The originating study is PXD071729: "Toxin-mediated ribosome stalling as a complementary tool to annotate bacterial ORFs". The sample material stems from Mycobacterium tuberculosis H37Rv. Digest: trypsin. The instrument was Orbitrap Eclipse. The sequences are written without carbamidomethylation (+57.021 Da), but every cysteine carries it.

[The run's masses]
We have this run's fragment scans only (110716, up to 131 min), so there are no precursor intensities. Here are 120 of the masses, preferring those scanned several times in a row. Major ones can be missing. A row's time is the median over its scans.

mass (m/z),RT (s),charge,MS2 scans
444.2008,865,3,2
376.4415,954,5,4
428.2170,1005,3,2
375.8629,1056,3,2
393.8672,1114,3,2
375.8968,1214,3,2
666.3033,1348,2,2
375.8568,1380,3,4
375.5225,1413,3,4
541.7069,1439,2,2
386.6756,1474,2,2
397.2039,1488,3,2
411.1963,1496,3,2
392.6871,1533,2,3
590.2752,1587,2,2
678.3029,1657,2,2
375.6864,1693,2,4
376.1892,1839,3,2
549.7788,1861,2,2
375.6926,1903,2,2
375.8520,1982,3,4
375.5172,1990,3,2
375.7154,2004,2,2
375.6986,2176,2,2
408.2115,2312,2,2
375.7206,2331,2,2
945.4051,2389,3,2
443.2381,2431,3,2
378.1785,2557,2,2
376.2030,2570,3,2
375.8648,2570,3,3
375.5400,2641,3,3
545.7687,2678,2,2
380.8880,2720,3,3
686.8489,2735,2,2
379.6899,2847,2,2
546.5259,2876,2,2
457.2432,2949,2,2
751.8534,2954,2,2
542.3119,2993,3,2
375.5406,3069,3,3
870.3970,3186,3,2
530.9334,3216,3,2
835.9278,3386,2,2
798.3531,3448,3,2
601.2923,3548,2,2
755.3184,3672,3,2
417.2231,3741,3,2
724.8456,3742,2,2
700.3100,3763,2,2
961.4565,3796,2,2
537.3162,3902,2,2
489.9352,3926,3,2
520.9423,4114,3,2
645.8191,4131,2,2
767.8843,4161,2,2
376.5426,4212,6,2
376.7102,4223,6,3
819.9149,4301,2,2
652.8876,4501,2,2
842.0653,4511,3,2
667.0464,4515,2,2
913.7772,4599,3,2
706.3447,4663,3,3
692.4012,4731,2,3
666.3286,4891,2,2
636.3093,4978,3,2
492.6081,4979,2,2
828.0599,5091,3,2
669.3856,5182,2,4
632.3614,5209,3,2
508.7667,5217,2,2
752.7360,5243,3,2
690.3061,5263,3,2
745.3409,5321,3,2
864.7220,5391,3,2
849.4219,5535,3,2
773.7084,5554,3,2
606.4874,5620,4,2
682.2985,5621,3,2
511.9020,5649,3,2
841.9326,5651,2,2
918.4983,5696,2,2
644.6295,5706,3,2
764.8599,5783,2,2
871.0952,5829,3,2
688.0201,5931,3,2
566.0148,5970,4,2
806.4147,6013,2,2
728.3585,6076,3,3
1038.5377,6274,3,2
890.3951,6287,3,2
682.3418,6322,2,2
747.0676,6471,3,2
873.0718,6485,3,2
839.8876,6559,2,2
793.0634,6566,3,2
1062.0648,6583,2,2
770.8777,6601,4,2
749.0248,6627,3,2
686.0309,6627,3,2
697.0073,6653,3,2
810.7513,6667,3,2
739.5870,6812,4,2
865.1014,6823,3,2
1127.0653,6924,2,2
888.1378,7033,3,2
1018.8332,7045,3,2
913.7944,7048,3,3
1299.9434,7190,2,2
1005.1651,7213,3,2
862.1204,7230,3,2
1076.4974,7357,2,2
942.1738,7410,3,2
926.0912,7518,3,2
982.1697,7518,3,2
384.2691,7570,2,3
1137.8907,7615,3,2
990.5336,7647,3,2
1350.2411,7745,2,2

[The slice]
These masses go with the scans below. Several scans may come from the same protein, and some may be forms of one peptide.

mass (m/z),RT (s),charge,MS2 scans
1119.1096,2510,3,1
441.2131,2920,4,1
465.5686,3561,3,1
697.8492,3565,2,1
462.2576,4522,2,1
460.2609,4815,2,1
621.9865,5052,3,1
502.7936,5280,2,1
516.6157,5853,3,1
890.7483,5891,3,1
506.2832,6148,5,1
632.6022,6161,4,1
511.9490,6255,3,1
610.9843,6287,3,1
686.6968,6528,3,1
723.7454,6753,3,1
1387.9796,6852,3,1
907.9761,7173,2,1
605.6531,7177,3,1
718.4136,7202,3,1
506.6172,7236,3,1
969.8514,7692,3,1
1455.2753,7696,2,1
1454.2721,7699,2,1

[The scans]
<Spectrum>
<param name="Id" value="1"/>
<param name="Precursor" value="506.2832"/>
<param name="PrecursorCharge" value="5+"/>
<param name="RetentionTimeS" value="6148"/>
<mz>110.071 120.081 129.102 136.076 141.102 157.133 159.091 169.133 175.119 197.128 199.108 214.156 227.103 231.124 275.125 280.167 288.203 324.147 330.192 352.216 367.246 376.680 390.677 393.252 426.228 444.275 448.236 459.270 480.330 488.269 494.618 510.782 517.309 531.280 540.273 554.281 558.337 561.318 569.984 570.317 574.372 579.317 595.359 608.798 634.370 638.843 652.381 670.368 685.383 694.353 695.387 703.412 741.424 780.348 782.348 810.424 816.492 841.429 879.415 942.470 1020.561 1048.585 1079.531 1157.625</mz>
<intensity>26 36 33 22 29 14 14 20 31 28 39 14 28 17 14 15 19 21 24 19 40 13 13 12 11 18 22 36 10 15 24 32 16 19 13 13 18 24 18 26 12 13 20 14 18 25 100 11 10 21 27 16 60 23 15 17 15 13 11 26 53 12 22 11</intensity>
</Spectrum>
Marked peaks: 110.07 = imm. H, 169.13 = PV-CO internal, 175.12 = y1, 197.13 = PV internal, 199.11 = PE-CO internal, 227.10 = PE internal, 367.25 = b3, 459.27 = y4, 480.33 = b4, 494.62 = y13³⁺, 510.78 = y9²⁺, 558.34 = y5, 569.98 = y15³⁺, 570.32 = y15³⁺ iso1, 579.32 = y10²⁺, 595.36 = b5, 634.37 = b6-H2O, 652.38 = b6, 741.42 = y13²⁺, 810.42 = y7, 1020.56 = y9, 1157.63 = y10
Match: RPLIDGPAPEPVKHPIDHVGVQR
P(correct): 99%
Protein: Sulfite reductase [ferredoxin] (sir, P9WJ03)

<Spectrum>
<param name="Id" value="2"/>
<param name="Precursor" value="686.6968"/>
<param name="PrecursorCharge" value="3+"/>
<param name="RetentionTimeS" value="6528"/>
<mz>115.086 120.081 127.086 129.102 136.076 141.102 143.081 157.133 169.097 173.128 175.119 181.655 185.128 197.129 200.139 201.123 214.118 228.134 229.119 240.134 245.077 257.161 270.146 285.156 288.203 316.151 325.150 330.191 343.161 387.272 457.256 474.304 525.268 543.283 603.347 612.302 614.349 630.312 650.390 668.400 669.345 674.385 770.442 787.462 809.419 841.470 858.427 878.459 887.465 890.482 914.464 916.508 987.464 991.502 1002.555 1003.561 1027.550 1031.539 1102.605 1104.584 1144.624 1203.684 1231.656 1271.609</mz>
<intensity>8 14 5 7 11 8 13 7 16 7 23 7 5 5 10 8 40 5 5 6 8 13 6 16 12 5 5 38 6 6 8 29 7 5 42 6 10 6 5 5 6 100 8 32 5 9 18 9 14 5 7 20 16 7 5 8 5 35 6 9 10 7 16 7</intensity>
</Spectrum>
Marked peaks: 115.09 = a2, 141.10 = AP-CO internal, 143.08 = b2, 157.13 = IA-CO internal, 169.10 = AP internal, 173.13 = SL-CO internal, 175.12 = y1, 185.13 = IA internal, 201.12 = SL internal, 214.12 = b3, 229.12 = LD internal, 240.13 = AAP internal, 245.08 = DE internal, 257.16 = a4, 285.16 = b4, 288.20 = y2, 316.15 = SLD internal, 343.16 = PGTS internal, 387.27 = y3, 474.30 = y4, 603.35 = y5, 674.39 = y6, 770.44 = y7-NH3, 787.46 = y7, 809.42 = b10-H2O, 878.46 = y17-H2O²⁺, 887.47 = y17²⁺, 914.46 = b11, 916.51 = y8, 1027.55 = b12, 1031.54 = y9, 1144.62 = y10, 1231.66 = y11, 1271.61 = b14
Match: AAAAPGTSSLSLDEIAESVIR
P(correct): 99%
Protein: Methionine aminopeptidase 1 (map-1, P9WK21)

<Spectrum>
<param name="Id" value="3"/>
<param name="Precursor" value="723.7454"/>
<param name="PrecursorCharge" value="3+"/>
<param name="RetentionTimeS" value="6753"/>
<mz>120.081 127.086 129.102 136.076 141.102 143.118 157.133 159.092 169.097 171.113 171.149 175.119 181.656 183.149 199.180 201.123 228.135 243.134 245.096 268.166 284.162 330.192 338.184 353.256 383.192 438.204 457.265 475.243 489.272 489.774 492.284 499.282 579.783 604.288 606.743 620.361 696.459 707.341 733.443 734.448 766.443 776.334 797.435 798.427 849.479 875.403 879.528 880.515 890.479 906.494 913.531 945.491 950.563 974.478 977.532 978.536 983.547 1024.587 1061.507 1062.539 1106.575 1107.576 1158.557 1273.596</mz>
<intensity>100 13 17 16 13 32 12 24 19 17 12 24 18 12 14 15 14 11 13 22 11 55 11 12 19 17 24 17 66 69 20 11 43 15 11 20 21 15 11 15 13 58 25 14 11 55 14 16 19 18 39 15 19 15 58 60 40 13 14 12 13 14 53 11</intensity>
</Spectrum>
Marked peaks: 127.09 = a2, 129.10 = y1-H2O, 268.17 = b3, 489.27 = y9²⁺, 489.77 = y9²⁺ iso1, 620.36 = y6, 733.44 = y7, 766.44 = b9, 879.53 = b10, 913.53 = y9-CH4SO, 950.56 = b11, 977.53 = y9, 978.54 = y9 iso1, 1106.58 = y10, 1107.58 = y10 iso1
Match: GPLLAAGSVLAIEPM(+15.99)LTLGTTK
P(correct): 90%
Protein: Methionine aminopeptidase 1 (map-1, P9WK21)

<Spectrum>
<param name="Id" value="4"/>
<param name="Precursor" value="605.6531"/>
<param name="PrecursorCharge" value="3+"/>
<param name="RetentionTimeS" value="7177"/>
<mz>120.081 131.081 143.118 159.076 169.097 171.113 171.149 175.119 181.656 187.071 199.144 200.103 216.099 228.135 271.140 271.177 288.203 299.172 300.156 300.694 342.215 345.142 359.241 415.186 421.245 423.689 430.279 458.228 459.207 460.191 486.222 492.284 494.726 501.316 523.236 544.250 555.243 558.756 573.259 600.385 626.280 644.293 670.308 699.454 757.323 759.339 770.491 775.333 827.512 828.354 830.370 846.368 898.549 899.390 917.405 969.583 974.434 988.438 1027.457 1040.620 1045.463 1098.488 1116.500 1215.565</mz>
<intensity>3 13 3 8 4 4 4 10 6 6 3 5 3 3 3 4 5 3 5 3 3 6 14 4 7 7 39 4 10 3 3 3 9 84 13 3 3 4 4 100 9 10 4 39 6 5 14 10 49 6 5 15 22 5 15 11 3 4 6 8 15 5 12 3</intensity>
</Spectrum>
Marked peaks: 131.08 = a2, 143.12 = AV-CO internal, 159.08 = b2, 171.11 = AV internal, 171.15 = VV-CO internal, 175.12 = y1, 187.07 = GE internal, 199.14 = VV internal, 200.10 = AAG internal, 216.10 = b3, 228.14 = GAV internal, 271.14 = AAAG internal, 271.18 = y2-NH3, 288.20 = y2, 299.17 = AGAV internal, 300.16 = GEL internal, 300.69 = y6²⁺, 342.22 = y3-NH3, 345.14 = b4, 359.24 = y3, 415.19 = GELD internal, 430.28 = y4, 458.23 = b5, 501.32 = y5, 555.24 = b6-H2O, 573.26 = b6, 600.39 = y6, 626.28 = b7-H2O, 644.29 = b7, 699.45 = y7, 757.32 = b8-H2O, 770.49 = y8, 775.33 = b8, 827.51 = y9, 828.35 = b9-H2O, 846.37 = b9, 898.55 = y10, 899.39 = b10-H2O, 917.41 = b10, 969.58 = y11, 988.44 = b11, 1027.46 = b12-H2O, 1040.62 = y12, 1045.46 = b12, 1098.49 = b13-H2O, 1116.50 = b13, 1215.57 = b14
Match: SAGELDAMAAAGAVVAAALR
P(correct): 99%
Protein: Methionine aminopeptidase 1 (map-1, P9WK21)

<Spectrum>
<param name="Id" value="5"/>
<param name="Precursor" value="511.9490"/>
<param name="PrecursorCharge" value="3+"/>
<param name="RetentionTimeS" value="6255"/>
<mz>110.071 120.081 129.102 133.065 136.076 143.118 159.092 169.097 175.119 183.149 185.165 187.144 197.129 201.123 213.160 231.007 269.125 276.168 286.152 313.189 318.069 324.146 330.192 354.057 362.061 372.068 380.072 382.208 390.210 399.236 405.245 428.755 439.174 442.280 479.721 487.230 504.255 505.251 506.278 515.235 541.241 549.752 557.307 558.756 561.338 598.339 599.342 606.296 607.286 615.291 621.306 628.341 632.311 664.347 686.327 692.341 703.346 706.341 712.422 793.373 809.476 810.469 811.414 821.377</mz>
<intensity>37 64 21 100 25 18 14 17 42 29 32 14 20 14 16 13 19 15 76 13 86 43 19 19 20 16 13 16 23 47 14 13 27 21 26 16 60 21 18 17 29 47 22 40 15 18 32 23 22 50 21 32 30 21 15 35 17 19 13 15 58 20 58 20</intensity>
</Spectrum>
Marked peaks: 169.10 = b2-H2O, 175.12 = y1, 442.28 = y4-CH4SO, 506.28 = y4, 557.31 = y5-CH4SO, 621.31 = y5, 628.34 = y6-CH4SO, 692.34 = y6
Match: VSGTILTAVADLM(+15.99)AR
P(correct): 90%
Protein: Sulfite reductase [ferredoxin] (sir, P9WJ03)

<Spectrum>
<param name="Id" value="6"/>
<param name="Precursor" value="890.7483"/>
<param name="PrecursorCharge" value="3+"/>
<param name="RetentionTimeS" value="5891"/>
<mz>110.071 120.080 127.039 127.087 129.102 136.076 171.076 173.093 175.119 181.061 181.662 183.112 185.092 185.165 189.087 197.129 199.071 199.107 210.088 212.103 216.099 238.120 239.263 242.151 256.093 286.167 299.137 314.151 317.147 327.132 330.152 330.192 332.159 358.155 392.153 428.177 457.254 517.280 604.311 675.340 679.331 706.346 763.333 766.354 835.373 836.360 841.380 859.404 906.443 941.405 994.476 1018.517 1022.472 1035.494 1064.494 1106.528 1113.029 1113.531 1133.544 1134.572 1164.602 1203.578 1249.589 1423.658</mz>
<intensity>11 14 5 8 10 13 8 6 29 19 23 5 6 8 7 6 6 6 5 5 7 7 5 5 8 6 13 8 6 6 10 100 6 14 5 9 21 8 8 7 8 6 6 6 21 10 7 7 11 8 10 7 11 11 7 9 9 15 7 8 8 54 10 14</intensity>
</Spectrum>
Marked peaks: 110.07 = imm. H, 120.08 = imm. F, 136.08 = imm. Y, 175.12 = y1, 189.09 = a2, 199.07 = b2-H2O, 216.10 = SGA internal, 256.09 = b3-H2O, 314.15 = PSF-H2O internal, 317.15 = SGAT internal, 327.13 = b4-H2O, 332.16 = PSF internal, 428.18 = b5-H2O, 517.28 = y4, 604.31 = y5, 675.34 = y6, 835.37 = y7, 1035.49 = y9, 1064.49 = y19²⁺, 1106.53 = y10, 1113.03 = y20²⁺, 1113.53 = y20²⁺ iso1, 1203.58 = y11, 1423.66 = y13
Match: ESGATPSFLGYHGYPASICASINDR
P(correct): 90%
Protein: Methionine aminopeptidase 1 (map-1, P9WK21)

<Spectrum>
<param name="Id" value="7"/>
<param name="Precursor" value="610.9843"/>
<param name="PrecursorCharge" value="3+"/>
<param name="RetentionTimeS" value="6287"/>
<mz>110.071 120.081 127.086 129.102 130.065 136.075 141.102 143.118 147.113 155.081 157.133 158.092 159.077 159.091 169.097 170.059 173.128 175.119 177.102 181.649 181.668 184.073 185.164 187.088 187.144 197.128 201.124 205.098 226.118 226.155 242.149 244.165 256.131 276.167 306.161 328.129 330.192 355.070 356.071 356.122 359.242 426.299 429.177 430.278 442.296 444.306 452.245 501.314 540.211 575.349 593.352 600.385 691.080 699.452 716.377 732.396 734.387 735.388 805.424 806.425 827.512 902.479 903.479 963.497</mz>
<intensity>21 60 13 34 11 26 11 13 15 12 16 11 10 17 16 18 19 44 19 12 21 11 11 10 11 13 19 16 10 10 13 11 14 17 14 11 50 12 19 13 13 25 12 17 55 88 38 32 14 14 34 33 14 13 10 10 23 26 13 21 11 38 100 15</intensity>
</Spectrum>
Against scan 4, this peptide measures about 15.99 Da heavier. Shared peaks include scan 4's b2, y1, y3, y4, y5, y6, y7 and y9.
Marked peaks: 158.09 = y1-NH3, 159.08 = b2, 175.12 = y1, 359.24 = y3, 430.28 = y4, 501.31 = y5, 600.39 = y6, 699.45 = y7, 735.39 = y16-NH3²⁺, 827.51 = y9
Match: SAGELDAM(+15.99)AAAGAVVAAALR
P(correct): 90%
Protein: Methionine aminopeptidase 1 (map-1, P9WK21)

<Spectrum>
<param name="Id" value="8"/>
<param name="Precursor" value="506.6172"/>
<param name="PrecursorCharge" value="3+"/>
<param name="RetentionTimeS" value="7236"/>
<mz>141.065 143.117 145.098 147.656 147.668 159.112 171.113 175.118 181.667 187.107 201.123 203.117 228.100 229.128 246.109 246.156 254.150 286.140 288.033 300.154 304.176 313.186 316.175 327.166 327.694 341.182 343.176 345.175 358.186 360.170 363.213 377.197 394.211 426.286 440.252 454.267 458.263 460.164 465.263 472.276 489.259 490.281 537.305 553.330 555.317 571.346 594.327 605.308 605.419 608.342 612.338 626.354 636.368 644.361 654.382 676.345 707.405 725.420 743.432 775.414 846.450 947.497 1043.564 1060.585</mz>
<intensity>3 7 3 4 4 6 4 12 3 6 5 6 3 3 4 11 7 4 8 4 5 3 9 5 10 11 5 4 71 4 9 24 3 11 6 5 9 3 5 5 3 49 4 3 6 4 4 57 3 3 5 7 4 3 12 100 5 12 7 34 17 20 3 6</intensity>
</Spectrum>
Compared with scan 5, this peptide measures about 16.00 Da lighter. Shared peaks include scan 5's y1. Shifted by that mass: scan 5's y4 to 490.28, y5 to 605.31, y6 to 676.35.
Marked peaks: 143.12 = AV-CO internal, 159.11 = a2, 171.11 = AV internal, 175.12 = y1, 187.11 = b2, 228.10 = SGT-H2O internal, 229.13 = y2-NH3, 246.11 = SGT internal, 246.16 = y2, 286.14 = VAD internal, 300.15 = ADL internal, 327.17 = b4-H2O, 345.18 = b4, 360.17 = y3-NH3, 377.20 = y3, 440.25 = b5-H2O, 458.26 = b5, 490.28 = y4, 553.33 = b6-H2O, 571.35 = b6, 605.31 = y5, 654.38 = b7-H2O, 676.35 = y6, 725.42 = b8-H2O, 743.43 = b8, 775.41 = y7, 846.45 = y8, 947.50 = y9, 1043.56 = y10-NH3, 1060.59 = y10
Match: VSGTILTAVADLMAR
P(correct): 99%
Protein: Sulfite reductase [ferredoxin] (sir, P9WJ03)

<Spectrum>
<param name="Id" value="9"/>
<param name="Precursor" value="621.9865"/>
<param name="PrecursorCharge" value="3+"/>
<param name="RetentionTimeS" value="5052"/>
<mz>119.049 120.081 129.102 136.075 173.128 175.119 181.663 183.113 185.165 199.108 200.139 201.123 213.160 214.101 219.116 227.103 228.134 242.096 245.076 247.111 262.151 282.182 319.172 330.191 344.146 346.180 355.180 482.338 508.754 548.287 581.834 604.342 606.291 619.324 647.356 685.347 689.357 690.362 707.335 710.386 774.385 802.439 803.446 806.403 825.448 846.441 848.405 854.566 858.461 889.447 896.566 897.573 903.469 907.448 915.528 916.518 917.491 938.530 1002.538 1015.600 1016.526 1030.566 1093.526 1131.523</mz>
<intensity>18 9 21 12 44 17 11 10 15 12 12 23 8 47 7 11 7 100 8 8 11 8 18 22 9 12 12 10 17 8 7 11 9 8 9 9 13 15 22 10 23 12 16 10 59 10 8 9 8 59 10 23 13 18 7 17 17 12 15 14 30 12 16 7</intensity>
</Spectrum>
Marked peaks: 173.13 = a2, 175.12 = y1, 183.11 = b2-H2O, 201.12 = b2, 262.15 = y2, 282.18 = b3-H2O, 319.17 = y3, 707.34 = y7, 806.40 = y8, 907.45 = y9, 1093.53 = y10
Match: TVVLDDKWTVTTADGSR
P(correct): 99%
Protein: Methionine aminopeptidase 1 (map-1, P9WK21)
Likely also present: VDEVEYDPAYHELMR (3+), giving 344.15 = b3, 548.29 = y4, 685.35 = y5, 848.41 = y6, 1131.52 = y9

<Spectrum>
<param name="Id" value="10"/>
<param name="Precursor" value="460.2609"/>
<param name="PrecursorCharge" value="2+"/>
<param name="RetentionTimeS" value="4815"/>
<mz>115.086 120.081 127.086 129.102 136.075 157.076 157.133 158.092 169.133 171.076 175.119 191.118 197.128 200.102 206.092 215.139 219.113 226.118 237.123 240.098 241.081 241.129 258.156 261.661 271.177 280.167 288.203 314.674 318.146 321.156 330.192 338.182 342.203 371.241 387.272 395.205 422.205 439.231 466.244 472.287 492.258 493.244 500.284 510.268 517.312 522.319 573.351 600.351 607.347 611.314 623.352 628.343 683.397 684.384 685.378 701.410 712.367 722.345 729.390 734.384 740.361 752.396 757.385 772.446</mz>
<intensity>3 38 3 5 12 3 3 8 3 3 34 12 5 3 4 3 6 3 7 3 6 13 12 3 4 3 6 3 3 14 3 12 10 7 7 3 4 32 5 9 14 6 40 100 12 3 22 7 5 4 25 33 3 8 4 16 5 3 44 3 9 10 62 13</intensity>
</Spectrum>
Marked peaks: 120.08 = imm. F, 158.09 = y1-NH3, 175.12 = y1, 191.12 = a2, 219.11 = b2, 271.18 = y2-NH3, 288.20 = y2, 387.27 = y3, 573.35 = y4, 684.38 = y5-NH3, 701.41 = y5, 772.45 = y6
Match: FAQWVIR
P(correct): 99%
Protein: Sulfite reductase [ferredoxin] (sir, P9WJ03)
Likely also present: TRLEQEIATYR (3+), giving 258.16 = b2, 338.18 = y2, 371.24 = b3, 439.23 = y3, 500.28 = b4, 510.27 = y4, 623.35 = y5, 628.34 = b5, 752.40 = y6, 757.39 = b6

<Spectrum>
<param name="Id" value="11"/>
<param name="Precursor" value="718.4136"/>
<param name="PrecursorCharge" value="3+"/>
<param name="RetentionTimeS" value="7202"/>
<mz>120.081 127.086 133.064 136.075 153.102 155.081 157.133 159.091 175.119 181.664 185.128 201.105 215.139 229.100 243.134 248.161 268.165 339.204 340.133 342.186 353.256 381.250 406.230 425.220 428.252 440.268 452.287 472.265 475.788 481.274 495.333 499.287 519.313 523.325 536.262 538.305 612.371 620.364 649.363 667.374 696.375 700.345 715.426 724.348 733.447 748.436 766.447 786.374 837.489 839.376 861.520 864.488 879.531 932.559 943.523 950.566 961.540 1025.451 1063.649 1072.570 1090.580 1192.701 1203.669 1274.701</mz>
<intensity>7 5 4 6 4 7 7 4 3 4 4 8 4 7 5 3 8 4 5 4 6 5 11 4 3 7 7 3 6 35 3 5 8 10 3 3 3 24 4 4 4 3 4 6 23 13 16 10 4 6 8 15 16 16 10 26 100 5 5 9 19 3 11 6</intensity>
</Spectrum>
Compared with scan 3, the neutral mass is about 16.00 Da lighter. Recurring here: that scan's b3, b9, b10, b11, y6 and y7. Moved by the same mass, divided by the ion's charge: scan 3's y9 to 961.54, y9²⁺ to 481.27, y10 to 1090.58.
Marked peaks: 127.09 = a2, 155.08 = b2, 157.13 = LA-CO internal, 185.13 = LA internal, 201.11 = PM-CO internal, 215.14 = LT internal, 229.10 = PM internal, 243.13 = IE internal, 248.16 = y2, 268.17 = b3, 342.19 = PML internal, 353.26 = a4, 381.25 = b4, 406.23 = y4, 452.29 = b5, 472.27 = y9-H2O²⁺, 481.27 = y9²⁺, 495.33 = a6, 519.31 = y5, 523.33 = b6, 620.36 = y6, 649.36 = b8-H2O, 667.37 = b8, 733.45 = y7, 748.44 = b9-H2O, 766.45 = b9, 861.52 = b10-H2O, 864.49 = y8, 879.53 = b10, 932.56 = b11-H2O, 950.57 = b11, 961.54 = y9, 1063.65 = b12, 1072.57 = y10-H2O, 1090.58 = y10, 1192.70 = b13, 1203.67 = y11, 1274.70 = y12
Match: GPLLAAGSVLAIEPMLTLGTTK
P(correct): 99%
Protein: Methionine aminopeptidase 1 (map-1, P9WK21)

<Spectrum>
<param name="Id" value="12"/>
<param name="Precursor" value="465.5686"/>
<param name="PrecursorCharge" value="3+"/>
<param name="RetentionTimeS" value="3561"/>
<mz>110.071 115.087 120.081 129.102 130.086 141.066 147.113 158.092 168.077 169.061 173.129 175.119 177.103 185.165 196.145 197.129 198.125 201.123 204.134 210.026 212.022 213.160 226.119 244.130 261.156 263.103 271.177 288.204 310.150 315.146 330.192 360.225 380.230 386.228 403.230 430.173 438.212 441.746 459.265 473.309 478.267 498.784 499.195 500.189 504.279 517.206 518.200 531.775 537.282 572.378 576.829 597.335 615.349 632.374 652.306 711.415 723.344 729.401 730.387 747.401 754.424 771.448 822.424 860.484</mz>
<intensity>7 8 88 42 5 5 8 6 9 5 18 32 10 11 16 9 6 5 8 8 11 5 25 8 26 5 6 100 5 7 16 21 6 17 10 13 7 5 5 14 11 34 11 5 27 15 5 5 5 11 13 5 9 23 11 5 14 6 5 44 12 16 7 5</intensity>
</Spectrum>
Marked peaks: 120.08 = imm. F, 158.09 = a2, 168.08 = b2-H2O, 169.06 = b2-NH3, 173.13 = SI-CO internal, 175.12 = y1, 201.12 = SI internal, 244.13 = y4-NH3²⁺, 263.10 = FD internal, 271.18 = y2-NH3, 288.20 = y2, 315.15 = b3-H2O, 403.23 = y3, 430.17 = b4-H2O, 504.28 = y4, 517.21 = b5-H2O, 531.78 = y9²⁺, 615.35 = y5-NH3, 632.37 = y5, 747.40 = y6, 860.48 = y7
Match: QGFDSIDKTDLR
P(correct): 99%
Protein: Sulfite reductase [ferredoxin] (sir, P9WJ03)
Likely also present: ATHQVDAVVLVGGK (3+), giving 147.11 = y1, 204.13 = y2, 261.16 = y3, 310.15 = b3, 360.23 = y4, 438.21 = b4, 473.31 = y5, 537.28 = b5, 572.38 = y6, 652.31 = b6, 723.34 = b7

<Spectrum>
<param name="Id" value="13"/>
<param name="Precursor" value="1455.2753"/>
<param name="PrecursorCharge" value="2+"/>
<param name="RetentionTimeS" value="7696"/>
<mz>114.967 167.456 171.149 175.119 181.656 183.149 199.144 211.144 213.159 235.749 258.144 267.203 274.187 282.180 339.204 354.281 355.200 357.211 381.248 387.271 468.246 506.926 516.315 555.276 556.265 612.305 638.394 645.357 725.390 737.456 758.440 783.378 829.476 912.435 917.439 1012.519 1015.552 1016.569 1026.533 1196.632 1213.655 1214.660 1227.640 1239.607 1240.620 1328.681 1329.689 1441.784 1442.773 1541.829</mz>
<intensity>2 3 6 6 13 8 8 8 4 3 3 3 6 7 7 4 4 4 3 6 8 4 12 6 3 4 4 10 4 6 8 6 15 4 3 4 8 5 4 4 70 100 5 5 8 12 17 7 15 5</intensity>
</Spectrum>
Marked peaks: 171.15 = a2, 175.12 = y1, 199.14 = b2, 258.14 = LGS internal, 274.19 = y2, 282.18 = PLA internal, 339.20 = PLAG internal, 355.20 = LGSP internal, 357.21 = VLGS internal, 387.27 = y3, 468.25 = PLAGE internal, 516.32 = y4, 555.28 = PLAGES internal, 645.36 = y5, 737.46 = b8, 758.44 = y6, 829.48 = y7, 1015.55 = y8, 1196.63 = y10-NH3, 1213.66 = y10, 1214.66 = y10 iso1, 1328.68 = y11, 1329.69 = y11 iso1
Match: VVLGSPLAGESLDEVLDPTWAIEEIVR selected as M+2
P(correct): 99%
Protein: Sulfite reductase [ferredoxin] (sir, P9WJ03)

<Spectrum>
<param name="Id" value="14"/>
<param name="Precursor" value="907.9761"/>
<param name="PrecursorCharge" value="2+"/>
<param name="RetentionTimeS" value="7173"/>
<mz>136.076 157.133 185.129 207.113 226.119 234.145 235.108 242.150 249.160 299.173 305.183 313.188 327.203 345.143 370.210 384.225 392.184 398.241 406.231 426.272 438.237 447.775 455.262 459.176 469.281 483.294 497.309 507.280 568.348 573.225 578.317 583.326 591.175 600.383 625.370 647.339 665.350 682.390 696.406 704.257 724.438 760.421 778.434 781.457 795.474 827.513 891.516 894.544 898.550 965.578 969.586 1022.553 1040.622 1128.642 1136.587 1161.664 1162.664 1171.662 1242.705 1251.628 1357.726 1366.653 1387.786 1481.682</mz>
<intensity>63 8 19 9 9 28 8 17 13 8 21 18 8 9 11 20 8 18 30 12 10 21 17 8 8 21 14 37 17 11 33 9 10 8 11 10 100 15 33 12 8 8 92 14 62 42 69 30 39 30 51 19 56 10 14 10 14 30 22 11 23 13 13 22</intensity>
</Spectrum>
Same neutral mass as scan 4, in a different charge state and at about the same time. Recurring here: scan 4's b4, y6, y9, y10, y11 and y12.
Marked peaks: 345.14 = b4, 600.38 = y6, 827.51 = y9, 898.55 = y10, 969.59 = y11, 1040.62 = y12, 1171.66 = y13, 1242.71 = y14, 1357.73 = y15
Match: SAGELDAMAAAGAVVAAALR
P(correct): 90%
Protein: Methionine aminopeptidase 1 (map-1, P9WK21)

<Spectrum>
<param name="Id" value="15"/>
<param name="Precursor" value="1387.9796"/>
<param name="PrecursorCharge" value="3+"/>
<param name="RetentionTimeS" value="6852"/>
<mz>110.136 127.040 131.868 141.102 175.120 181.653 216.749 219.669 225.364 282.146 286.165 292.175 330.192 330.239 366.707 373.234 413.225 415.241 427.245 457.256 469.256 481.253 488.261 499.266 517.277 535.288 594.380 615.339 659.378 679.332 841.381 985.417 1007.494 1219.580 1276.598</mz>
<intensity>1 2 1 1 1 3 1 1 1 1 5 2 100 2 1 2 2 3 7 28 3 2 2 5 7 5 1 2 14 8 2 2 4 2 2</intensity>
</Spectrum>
Marked peaks: nothing assigned
Match: unknown

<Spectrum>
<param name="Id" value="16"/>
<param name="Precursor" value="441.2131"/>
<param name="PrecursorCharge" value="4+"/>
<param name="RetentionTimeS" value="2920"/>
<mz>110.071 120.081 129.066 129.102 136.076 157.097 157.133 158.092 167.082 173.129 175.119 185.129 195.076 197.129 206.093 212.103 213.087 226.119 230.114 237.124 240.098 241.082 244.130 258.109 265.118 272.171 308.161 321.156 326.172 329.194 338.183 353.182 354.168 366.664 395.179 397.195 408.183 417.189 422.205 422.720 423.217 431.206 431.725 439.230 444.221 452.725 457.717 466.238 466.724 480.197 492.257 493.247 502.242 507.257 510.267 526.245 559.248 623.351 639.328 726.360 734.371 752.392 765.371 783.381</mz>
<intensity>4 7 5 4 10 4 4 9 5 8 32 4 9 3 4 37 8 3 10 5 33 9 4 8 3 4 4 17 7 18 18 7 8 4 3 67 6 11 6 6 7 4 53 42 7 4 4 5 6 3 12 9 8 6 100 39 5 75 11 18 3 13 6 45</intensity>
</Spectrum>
Marked peaks: 110.07 = imm. H, 158.09 = y1-NH3, 175.12 = y1, 272.17 = y2, 329.19 = y3, 366.66 = b6²⁺, 408.18 = b7-H2O²⁺, 417.19 = b7²⁺, 444.22 = y4, 457.72 = b8-H2O²⁺, 466.72 = b8²⁺, 502.24 = b9²⁺, 559.25 = y5
Match: AAHWEHTVAVTDDGPR
P(correct): 90%
Protein: Methionine aminopeptidase 1 (map-1, P9WK21)
Likely also present: VGSIGMYR (2+), giving 157.10 = b2, 244.13 = b3, 338.18 = y2, 526.25 = y4, 639.33 = y5, 726.36 = y6, 783.38 = y7

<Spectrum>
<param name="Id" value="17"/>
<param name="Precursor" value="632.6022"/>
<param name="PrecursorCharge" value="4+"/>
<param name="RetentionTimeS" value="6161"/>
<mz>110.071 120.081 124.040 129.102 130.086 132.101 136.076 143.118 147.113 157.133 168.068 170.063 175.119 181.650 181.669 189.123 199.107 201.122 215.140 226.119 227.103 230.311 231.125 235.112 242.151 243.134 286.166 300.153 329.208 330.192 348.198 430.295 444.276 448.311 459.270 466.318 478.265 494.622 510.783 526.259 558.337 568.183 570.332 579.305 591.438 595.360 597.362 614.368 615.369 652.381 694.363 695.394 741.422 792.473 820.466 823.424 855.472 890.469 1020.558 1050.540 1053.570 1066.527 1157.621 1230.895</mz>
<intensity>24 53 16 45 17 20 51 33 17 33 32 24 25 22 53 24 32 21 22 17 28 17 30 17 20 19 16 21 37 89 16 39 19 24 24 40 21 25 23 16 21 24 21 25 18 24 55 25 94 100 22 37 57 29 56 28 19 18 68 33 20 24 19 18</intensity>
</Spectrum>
The same neutral mass as scan 1, at another charge and at about the same time. Recurring here: that scan's y4, y5, y9, y9²⁺, y10, y10²⁺, y13²⁺ and y13³⁺.
Marked peaks: 110.07 = imm. H, 175.12 = y1, 226.12 = GPA internal, 348.20 = y6²⁺, 459.27 = y4, 494.62 = y13³⁺, 510.78 = y9²⁺, 558.34 = y5, 579.31 = y10²⁺, 595.36 = b5, 652.38 = b6, 695.39 = y6, 741.42 = y13²⁺, 792.47 = a8, 820.47 = b8, 1020.56 = y9, 1157.62 = y10
Match: RPLIDGPAPEPVKHPIDHVGVQR
P(correct): 90%
Protein: Sulfite reductase [ferredoxin] (sir, P9WJ03)

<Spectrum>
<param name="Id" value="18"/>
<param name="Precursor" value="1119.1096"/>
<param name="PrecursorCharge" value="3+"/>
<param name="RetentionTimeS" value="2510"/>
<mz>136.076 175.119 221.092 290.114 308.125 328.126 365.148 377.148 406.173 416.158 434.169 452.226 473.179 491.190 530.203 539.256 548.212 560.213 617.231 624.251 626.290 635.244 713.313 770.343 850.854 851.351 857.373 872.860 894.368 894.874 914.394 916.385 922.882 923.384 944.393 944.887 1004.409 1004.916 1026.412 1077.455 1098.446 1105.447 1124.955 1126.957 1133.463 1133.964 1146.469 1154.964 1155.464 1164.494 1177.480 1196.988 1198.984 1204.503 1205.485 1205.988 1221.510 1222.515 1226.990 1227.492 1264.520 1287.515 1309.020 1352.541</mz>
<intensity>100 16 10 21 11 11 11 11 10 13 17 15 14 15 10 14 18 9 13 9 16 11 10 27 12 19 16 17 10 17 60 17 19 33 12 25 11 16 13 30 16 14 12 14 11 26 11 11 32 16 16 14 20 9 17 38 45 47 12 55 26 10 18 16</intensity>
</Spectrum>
Marked peaks: nothing assigned
Match: unknown

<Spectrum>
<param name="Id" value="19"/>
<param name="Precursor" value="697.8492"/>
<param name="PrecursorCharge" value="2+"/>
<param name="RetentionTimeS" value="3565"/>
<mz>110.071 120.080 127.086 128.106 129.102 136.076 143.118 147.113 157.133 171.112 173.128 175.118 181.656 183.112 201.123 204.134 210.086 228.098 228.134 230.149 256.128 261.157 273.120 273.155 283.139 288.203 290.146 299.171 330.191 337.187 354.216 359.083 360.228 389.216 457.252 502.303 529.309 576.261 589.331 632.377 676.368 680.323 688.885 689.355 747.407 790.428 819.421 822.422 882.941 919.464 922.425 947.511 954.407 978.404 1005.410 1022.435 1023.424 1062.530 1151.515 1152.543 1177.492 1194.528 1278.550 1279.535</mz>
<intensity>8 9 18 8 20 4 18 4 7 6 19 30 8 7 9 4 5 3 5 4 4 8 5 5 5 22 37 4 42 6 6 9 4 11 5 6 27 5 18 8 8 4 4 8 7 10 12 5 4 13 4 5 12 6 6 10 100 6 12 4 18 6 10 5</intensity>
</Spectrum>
Same neutral mass as scan 12, at another charge and at about the same time. Recurring here: scan 12's y1, y2, y5 and y6.
Marked peaks: 120.08 = imm. F, 175.12 = y1, 288.20 = y2, 632.38 = y5, 747.41 = y6, 947.51 = y8, 1062.53 = y9
Match: QGFDSIDKTDLR
P(correct): 90%
Protein: Sulfite reductase [ferredoxin] (sir, P9WJ03)

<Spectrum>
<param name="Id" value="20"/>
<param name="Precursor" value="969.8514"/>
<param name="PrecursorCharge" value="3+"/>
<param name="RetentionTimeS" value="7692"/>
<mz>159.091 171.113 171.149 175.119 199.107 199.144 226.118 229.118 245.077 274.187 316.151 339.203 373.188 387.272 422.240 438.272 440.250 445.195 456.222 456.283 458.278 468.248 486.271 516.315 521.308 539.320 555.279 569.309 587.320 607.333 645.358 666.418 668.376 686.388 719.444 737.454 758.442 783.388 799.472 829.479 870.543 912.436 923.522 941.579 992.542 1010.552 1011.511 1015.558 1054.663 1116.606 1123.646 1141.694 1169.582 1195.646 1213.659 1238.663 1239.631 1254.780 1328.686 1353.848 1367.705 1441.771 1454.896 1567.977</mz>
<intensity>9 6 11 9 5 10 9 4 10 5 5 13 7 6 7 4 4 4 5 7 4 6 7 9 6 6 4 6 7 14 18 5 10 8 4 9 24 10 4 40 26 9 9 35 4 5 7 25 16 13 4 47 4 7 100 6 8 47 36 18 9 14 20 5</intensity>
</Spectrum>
Marked peaks: 159.09 = imm. W, 171.11 = LG internal, 171.15 = a2, 175.12 = y1, 199.11 = PT internal, 199.14 = b2, 229.12 = LD internal, 245.08 = DE internal, 274.19 = y2, 316.15 = SLD internal, 339.20 = PLAG internal, 387.27 = y3, 438.27 = b5-H2O, 445.20 = ESLD internal, 456.22 = PTWA internal, 456.28 = b5, 468.25 = PLAGE internal, 516.32 = y4, 555.28 = PLAGES internal, 569.31 = PTWAI internal, 607.33 = y10²⁺, 645.36 = y5, 666.42 = b7, 719.44 = b8-H2O, 737.45 = b8, 758.44 = y6, 829.48 = y7, 923.52 = b10, 992.54 = b11-H2O, 1010.55 = b11, 1015.56 = y8, 1116.61 = y9, 1123.65 = b12, 1195.65 = y10-H2O, 1213.66 = y10, 1238.66 = b13, 1328.69 = y11, 1367.71 = b14, 1441.77 = y12
Match: VVLGSPLAGESLDEVLDPTWAIEEIVR
P(correct): 99%
Protein: Sulfite reductase [ferredoxin] (sir, P9WJ03)
Likely also present: FPQLTVLSIAPLLASTIR (2+), giving 373.19 = b3, 486.27 = b4, 587.32 = b5, 686.39 = b6, 799.47 = b7, 870.54 = y8, 941.58 = y9, 1054.66 = y10, 1141.69 = y11, 1254.78 = y12, 1353.85 = y13, 1454.90 = y14, 1567.98 = y15

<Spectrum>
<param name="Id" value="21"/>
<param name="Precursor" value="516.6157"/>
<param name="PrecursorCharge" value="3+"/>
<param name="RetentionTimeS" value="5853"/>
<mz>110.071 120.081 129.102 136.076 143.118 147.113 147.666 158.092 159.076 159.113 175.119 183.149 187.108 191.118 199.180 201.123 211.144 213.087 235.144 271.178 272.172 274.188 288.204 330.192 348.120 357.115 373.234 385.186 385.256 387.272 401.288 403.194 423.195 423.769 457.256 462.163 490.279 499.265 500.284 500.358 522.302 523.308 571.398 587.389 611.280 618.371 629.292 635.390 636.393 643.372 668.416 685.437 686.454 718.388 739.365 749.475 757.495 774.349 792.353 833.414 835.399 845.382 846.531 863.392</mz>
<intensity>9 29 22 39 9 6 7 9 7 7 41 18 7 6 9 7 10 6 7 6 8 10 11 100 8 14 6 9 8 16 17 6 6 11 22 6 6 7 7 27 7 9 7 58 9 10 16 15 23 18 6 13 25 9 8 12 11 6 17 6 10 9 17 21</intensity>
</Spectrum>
Marked peaks: 120.08 = imm. F, 136.08 = imm. Y, 158.09 = y1-NH3, 175.12 = y1, 272.17 = y2, 385.26 = y3, 490.28 = b4, 500.28 = y4, 618.37 = b5, 718.39 = y6, 833.41 = y7
Match: RYIGKPDFADLPR
P(correct): 99%
Protein: Sulfite reductase [ferredoxin] (sir, P9WJ03)

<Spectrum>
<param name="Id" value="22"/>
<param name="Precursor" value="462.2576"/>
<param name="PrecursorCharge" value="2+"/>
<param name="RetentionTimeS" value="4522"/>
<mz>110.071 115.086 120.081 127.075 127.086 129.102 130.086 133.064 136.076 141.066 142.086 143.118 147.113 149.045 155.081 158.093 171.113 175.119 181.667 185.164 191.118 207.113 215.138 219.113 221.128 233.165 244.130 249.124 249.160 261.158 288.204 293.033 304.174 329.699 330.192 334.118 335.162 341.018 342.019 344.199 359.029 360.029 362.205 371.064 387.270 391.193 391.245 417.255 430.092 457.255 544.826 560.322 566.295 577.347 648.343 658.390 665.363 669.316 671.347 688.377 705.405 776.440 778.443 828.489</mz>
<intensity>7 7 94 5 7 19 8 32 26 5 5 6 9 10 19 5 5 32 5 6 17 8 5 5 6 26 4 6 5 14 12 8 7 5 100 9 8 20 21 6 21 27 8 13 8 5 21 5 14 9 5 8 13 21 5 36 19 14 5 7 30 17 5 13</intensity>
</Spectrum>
Against scan 10, the neutral mass is about 3.99 Da heavier. The peaks in common include scan 10's b2, y1, y2 and y3. Shifted by that mass: scan 10's y4 to 577.35, y5 to 705.41, y6 to 776.44.
Marked peaks: 120.08 = imm. F, 158.09 = y1-NH3, 175.12 = y1, 191.12 = a2, 219.11 = b2, 288.20 = y2, 387.27 = y3, 560.32 = y4-NH3, 577.35 = y4, 688.38 = y5-NH3, 705.41 = y5, 776.44 = y6
Match: FAQW(+3.99)VIR
P(correct): 90%
Protein: Sulfite reductase [ferredoxin] (sir, P9WJ03)

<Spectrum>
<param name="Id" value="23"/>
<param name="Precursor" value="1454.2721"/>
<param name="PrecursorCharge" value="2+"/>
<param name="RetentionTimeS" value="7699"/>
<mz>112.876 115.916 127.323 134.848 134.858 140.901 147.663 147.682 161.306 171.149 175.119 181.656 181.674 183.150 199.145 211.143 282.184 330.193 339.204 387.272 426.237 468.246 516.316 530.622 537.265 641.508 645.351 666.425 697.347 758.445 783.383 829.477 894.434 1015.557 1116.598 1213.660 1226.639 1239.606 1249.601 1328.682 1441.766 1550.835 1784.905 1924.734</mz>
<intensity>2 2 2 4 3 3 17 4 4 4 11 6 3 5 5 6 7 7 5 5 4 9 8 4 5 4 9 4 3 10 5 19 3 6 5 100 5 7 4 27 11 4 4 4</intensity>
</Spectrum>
Same neutral mass as scan 20, at another charge and at about the same time. Shared peaks include that scan's y5, y6, y7, y8, y9, y10, y11 and y12.
Marked peaks: 171.15 = a2, 175.12 = y1, 183.15 = PL-CO internal, 199.15 = b2, 211.14 = PL internal, 282.18 = PLA internal, 339.20 = PLAG internal, 387.27 = y3, 468.25 = PLAGE internal, 516.32 = y4, 645.35 = y5, 666.43 = b7, 758.45 = y6, 829.48 = y7, 1015.56 = y8, 1116.60 = y9, 1213.66 = y10, 1226.64 = y22²⁺, 1328.68 = y11, 1441.77 = y12, 1784.91 = y15
Match: VVLGSPLAGESLDEVLDPTWAIEEIVR
P(correct): 99%
Protein: Sulfite reductase [ferredoxin] (sir, P9WJ03)

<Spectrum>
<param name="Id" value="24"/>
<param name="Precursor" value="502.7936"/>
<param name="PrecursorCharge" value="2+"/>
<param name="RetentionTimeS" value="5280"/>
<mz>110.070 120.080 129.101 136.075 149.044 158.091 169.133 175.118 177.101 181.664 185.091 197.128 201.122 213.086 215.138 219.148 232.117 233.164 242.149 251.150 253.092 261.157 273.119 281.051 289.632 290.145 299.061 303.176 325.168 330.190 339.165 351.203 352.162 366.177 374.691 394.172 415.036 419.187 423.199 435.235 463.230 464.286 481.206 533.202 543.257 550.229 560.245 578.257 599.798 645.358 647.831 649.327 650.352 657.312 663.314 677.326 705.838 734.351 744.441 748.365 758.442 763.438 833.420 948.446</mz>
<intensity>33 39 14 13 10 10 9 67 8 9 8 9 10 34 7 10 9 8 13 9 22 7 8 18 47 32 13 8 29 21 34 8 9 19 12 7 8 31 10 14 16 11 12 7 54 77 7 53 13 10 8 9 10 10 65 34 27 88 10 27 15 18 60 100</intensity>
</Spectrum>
Marked peaks: 120.08 = imm. F, 129.10 = y1-H2O, 242.15 = b2, 351.20 = y3, 464.29 = y4, 650.35 = y6, 763.44 = y7
Match: IQIADIGFK
P(correct): 90%
Protein: Sulfite reductase [ferredoxin] (sir, P9WJ03)

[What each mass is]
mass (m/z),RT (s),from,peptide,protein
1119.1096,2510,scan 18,unknown,-
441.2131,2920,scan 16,AAHWEHTVAVTDDGPR,map-1
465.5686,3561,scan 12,QGFDSIDKTDLR,sir
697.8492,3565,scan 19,QGFDSIDKTDLR,sir
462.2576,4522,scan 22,FAQW(+3.99)VIR,sir
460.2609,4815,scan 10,FAQWVIR,sir
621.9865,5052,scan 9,TVVLDDKWTVTTADGSR,map-1
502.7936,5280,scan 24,IQIADIGFK,sir
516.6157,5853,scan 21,RYIGKPDFADLPR,sir
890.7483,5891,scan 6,ESGATPSFLGYHGYPASICASINDR,map-1
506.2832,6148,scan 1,RPLIDGPAPEPVKHPIDHVGVQR,sir
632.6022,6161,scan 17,RPLIDGPAPEPVKHPIDHVGVQR,sir
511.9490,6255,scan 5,VSGTILTAVADLM(+15.99)AR,sir
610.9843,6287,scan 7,SAGELDAM(+15.99)AAAGAVVAAALR,map-1
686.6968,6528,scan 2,AAAAPGTSSLSLDEIAESVIR,map-1
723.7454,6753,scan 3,GPLLAAGSVLAIEPM(+15.99)LTLGTTK,map-1
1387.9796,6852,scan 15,unknown,-
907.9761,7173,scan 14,SAGELDAMAAAGAVVAAALR,map-1
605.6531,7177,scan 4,SAGELDAMAAAGAVVAAALR,map-1
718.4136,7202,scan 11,GPLLAAGSVLAIEPMLTLGTTK,map-1
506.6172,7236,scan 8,VSGTILTAVADLMAR,sir
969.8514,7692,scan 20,VVLGSPLAGESLDEVLDPTWAIEEIVR,sir
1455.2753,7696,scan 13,VVLGSPLAGESLDEVLDPTWAIEEIVR selected as M+2,sir
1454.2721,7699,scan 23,VVLGSPLAGESLDEVLDPTWAIEEIVR,sir

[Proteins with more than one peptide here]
- Scans 1, 5, 8, 10, 12, 13, 17, 19, 20, 21, 22, 23 and 24: 7 peptides of Sulfite reductase [ferredoxin] (sir, P9WJ03). These scans cover residues 49-60, 167-206, 314-336, 353-367, 470-478 and 542-548 of its 555 residues.
- Scans 2, 3, 4, 6, 7, 9, 11, 14 and 16: 6 peptides of Methionine aminopeptidase 1 (map-1, P9WK21). These scans cover residues 17-36, 40-85 and 207-261 of its 266 residues.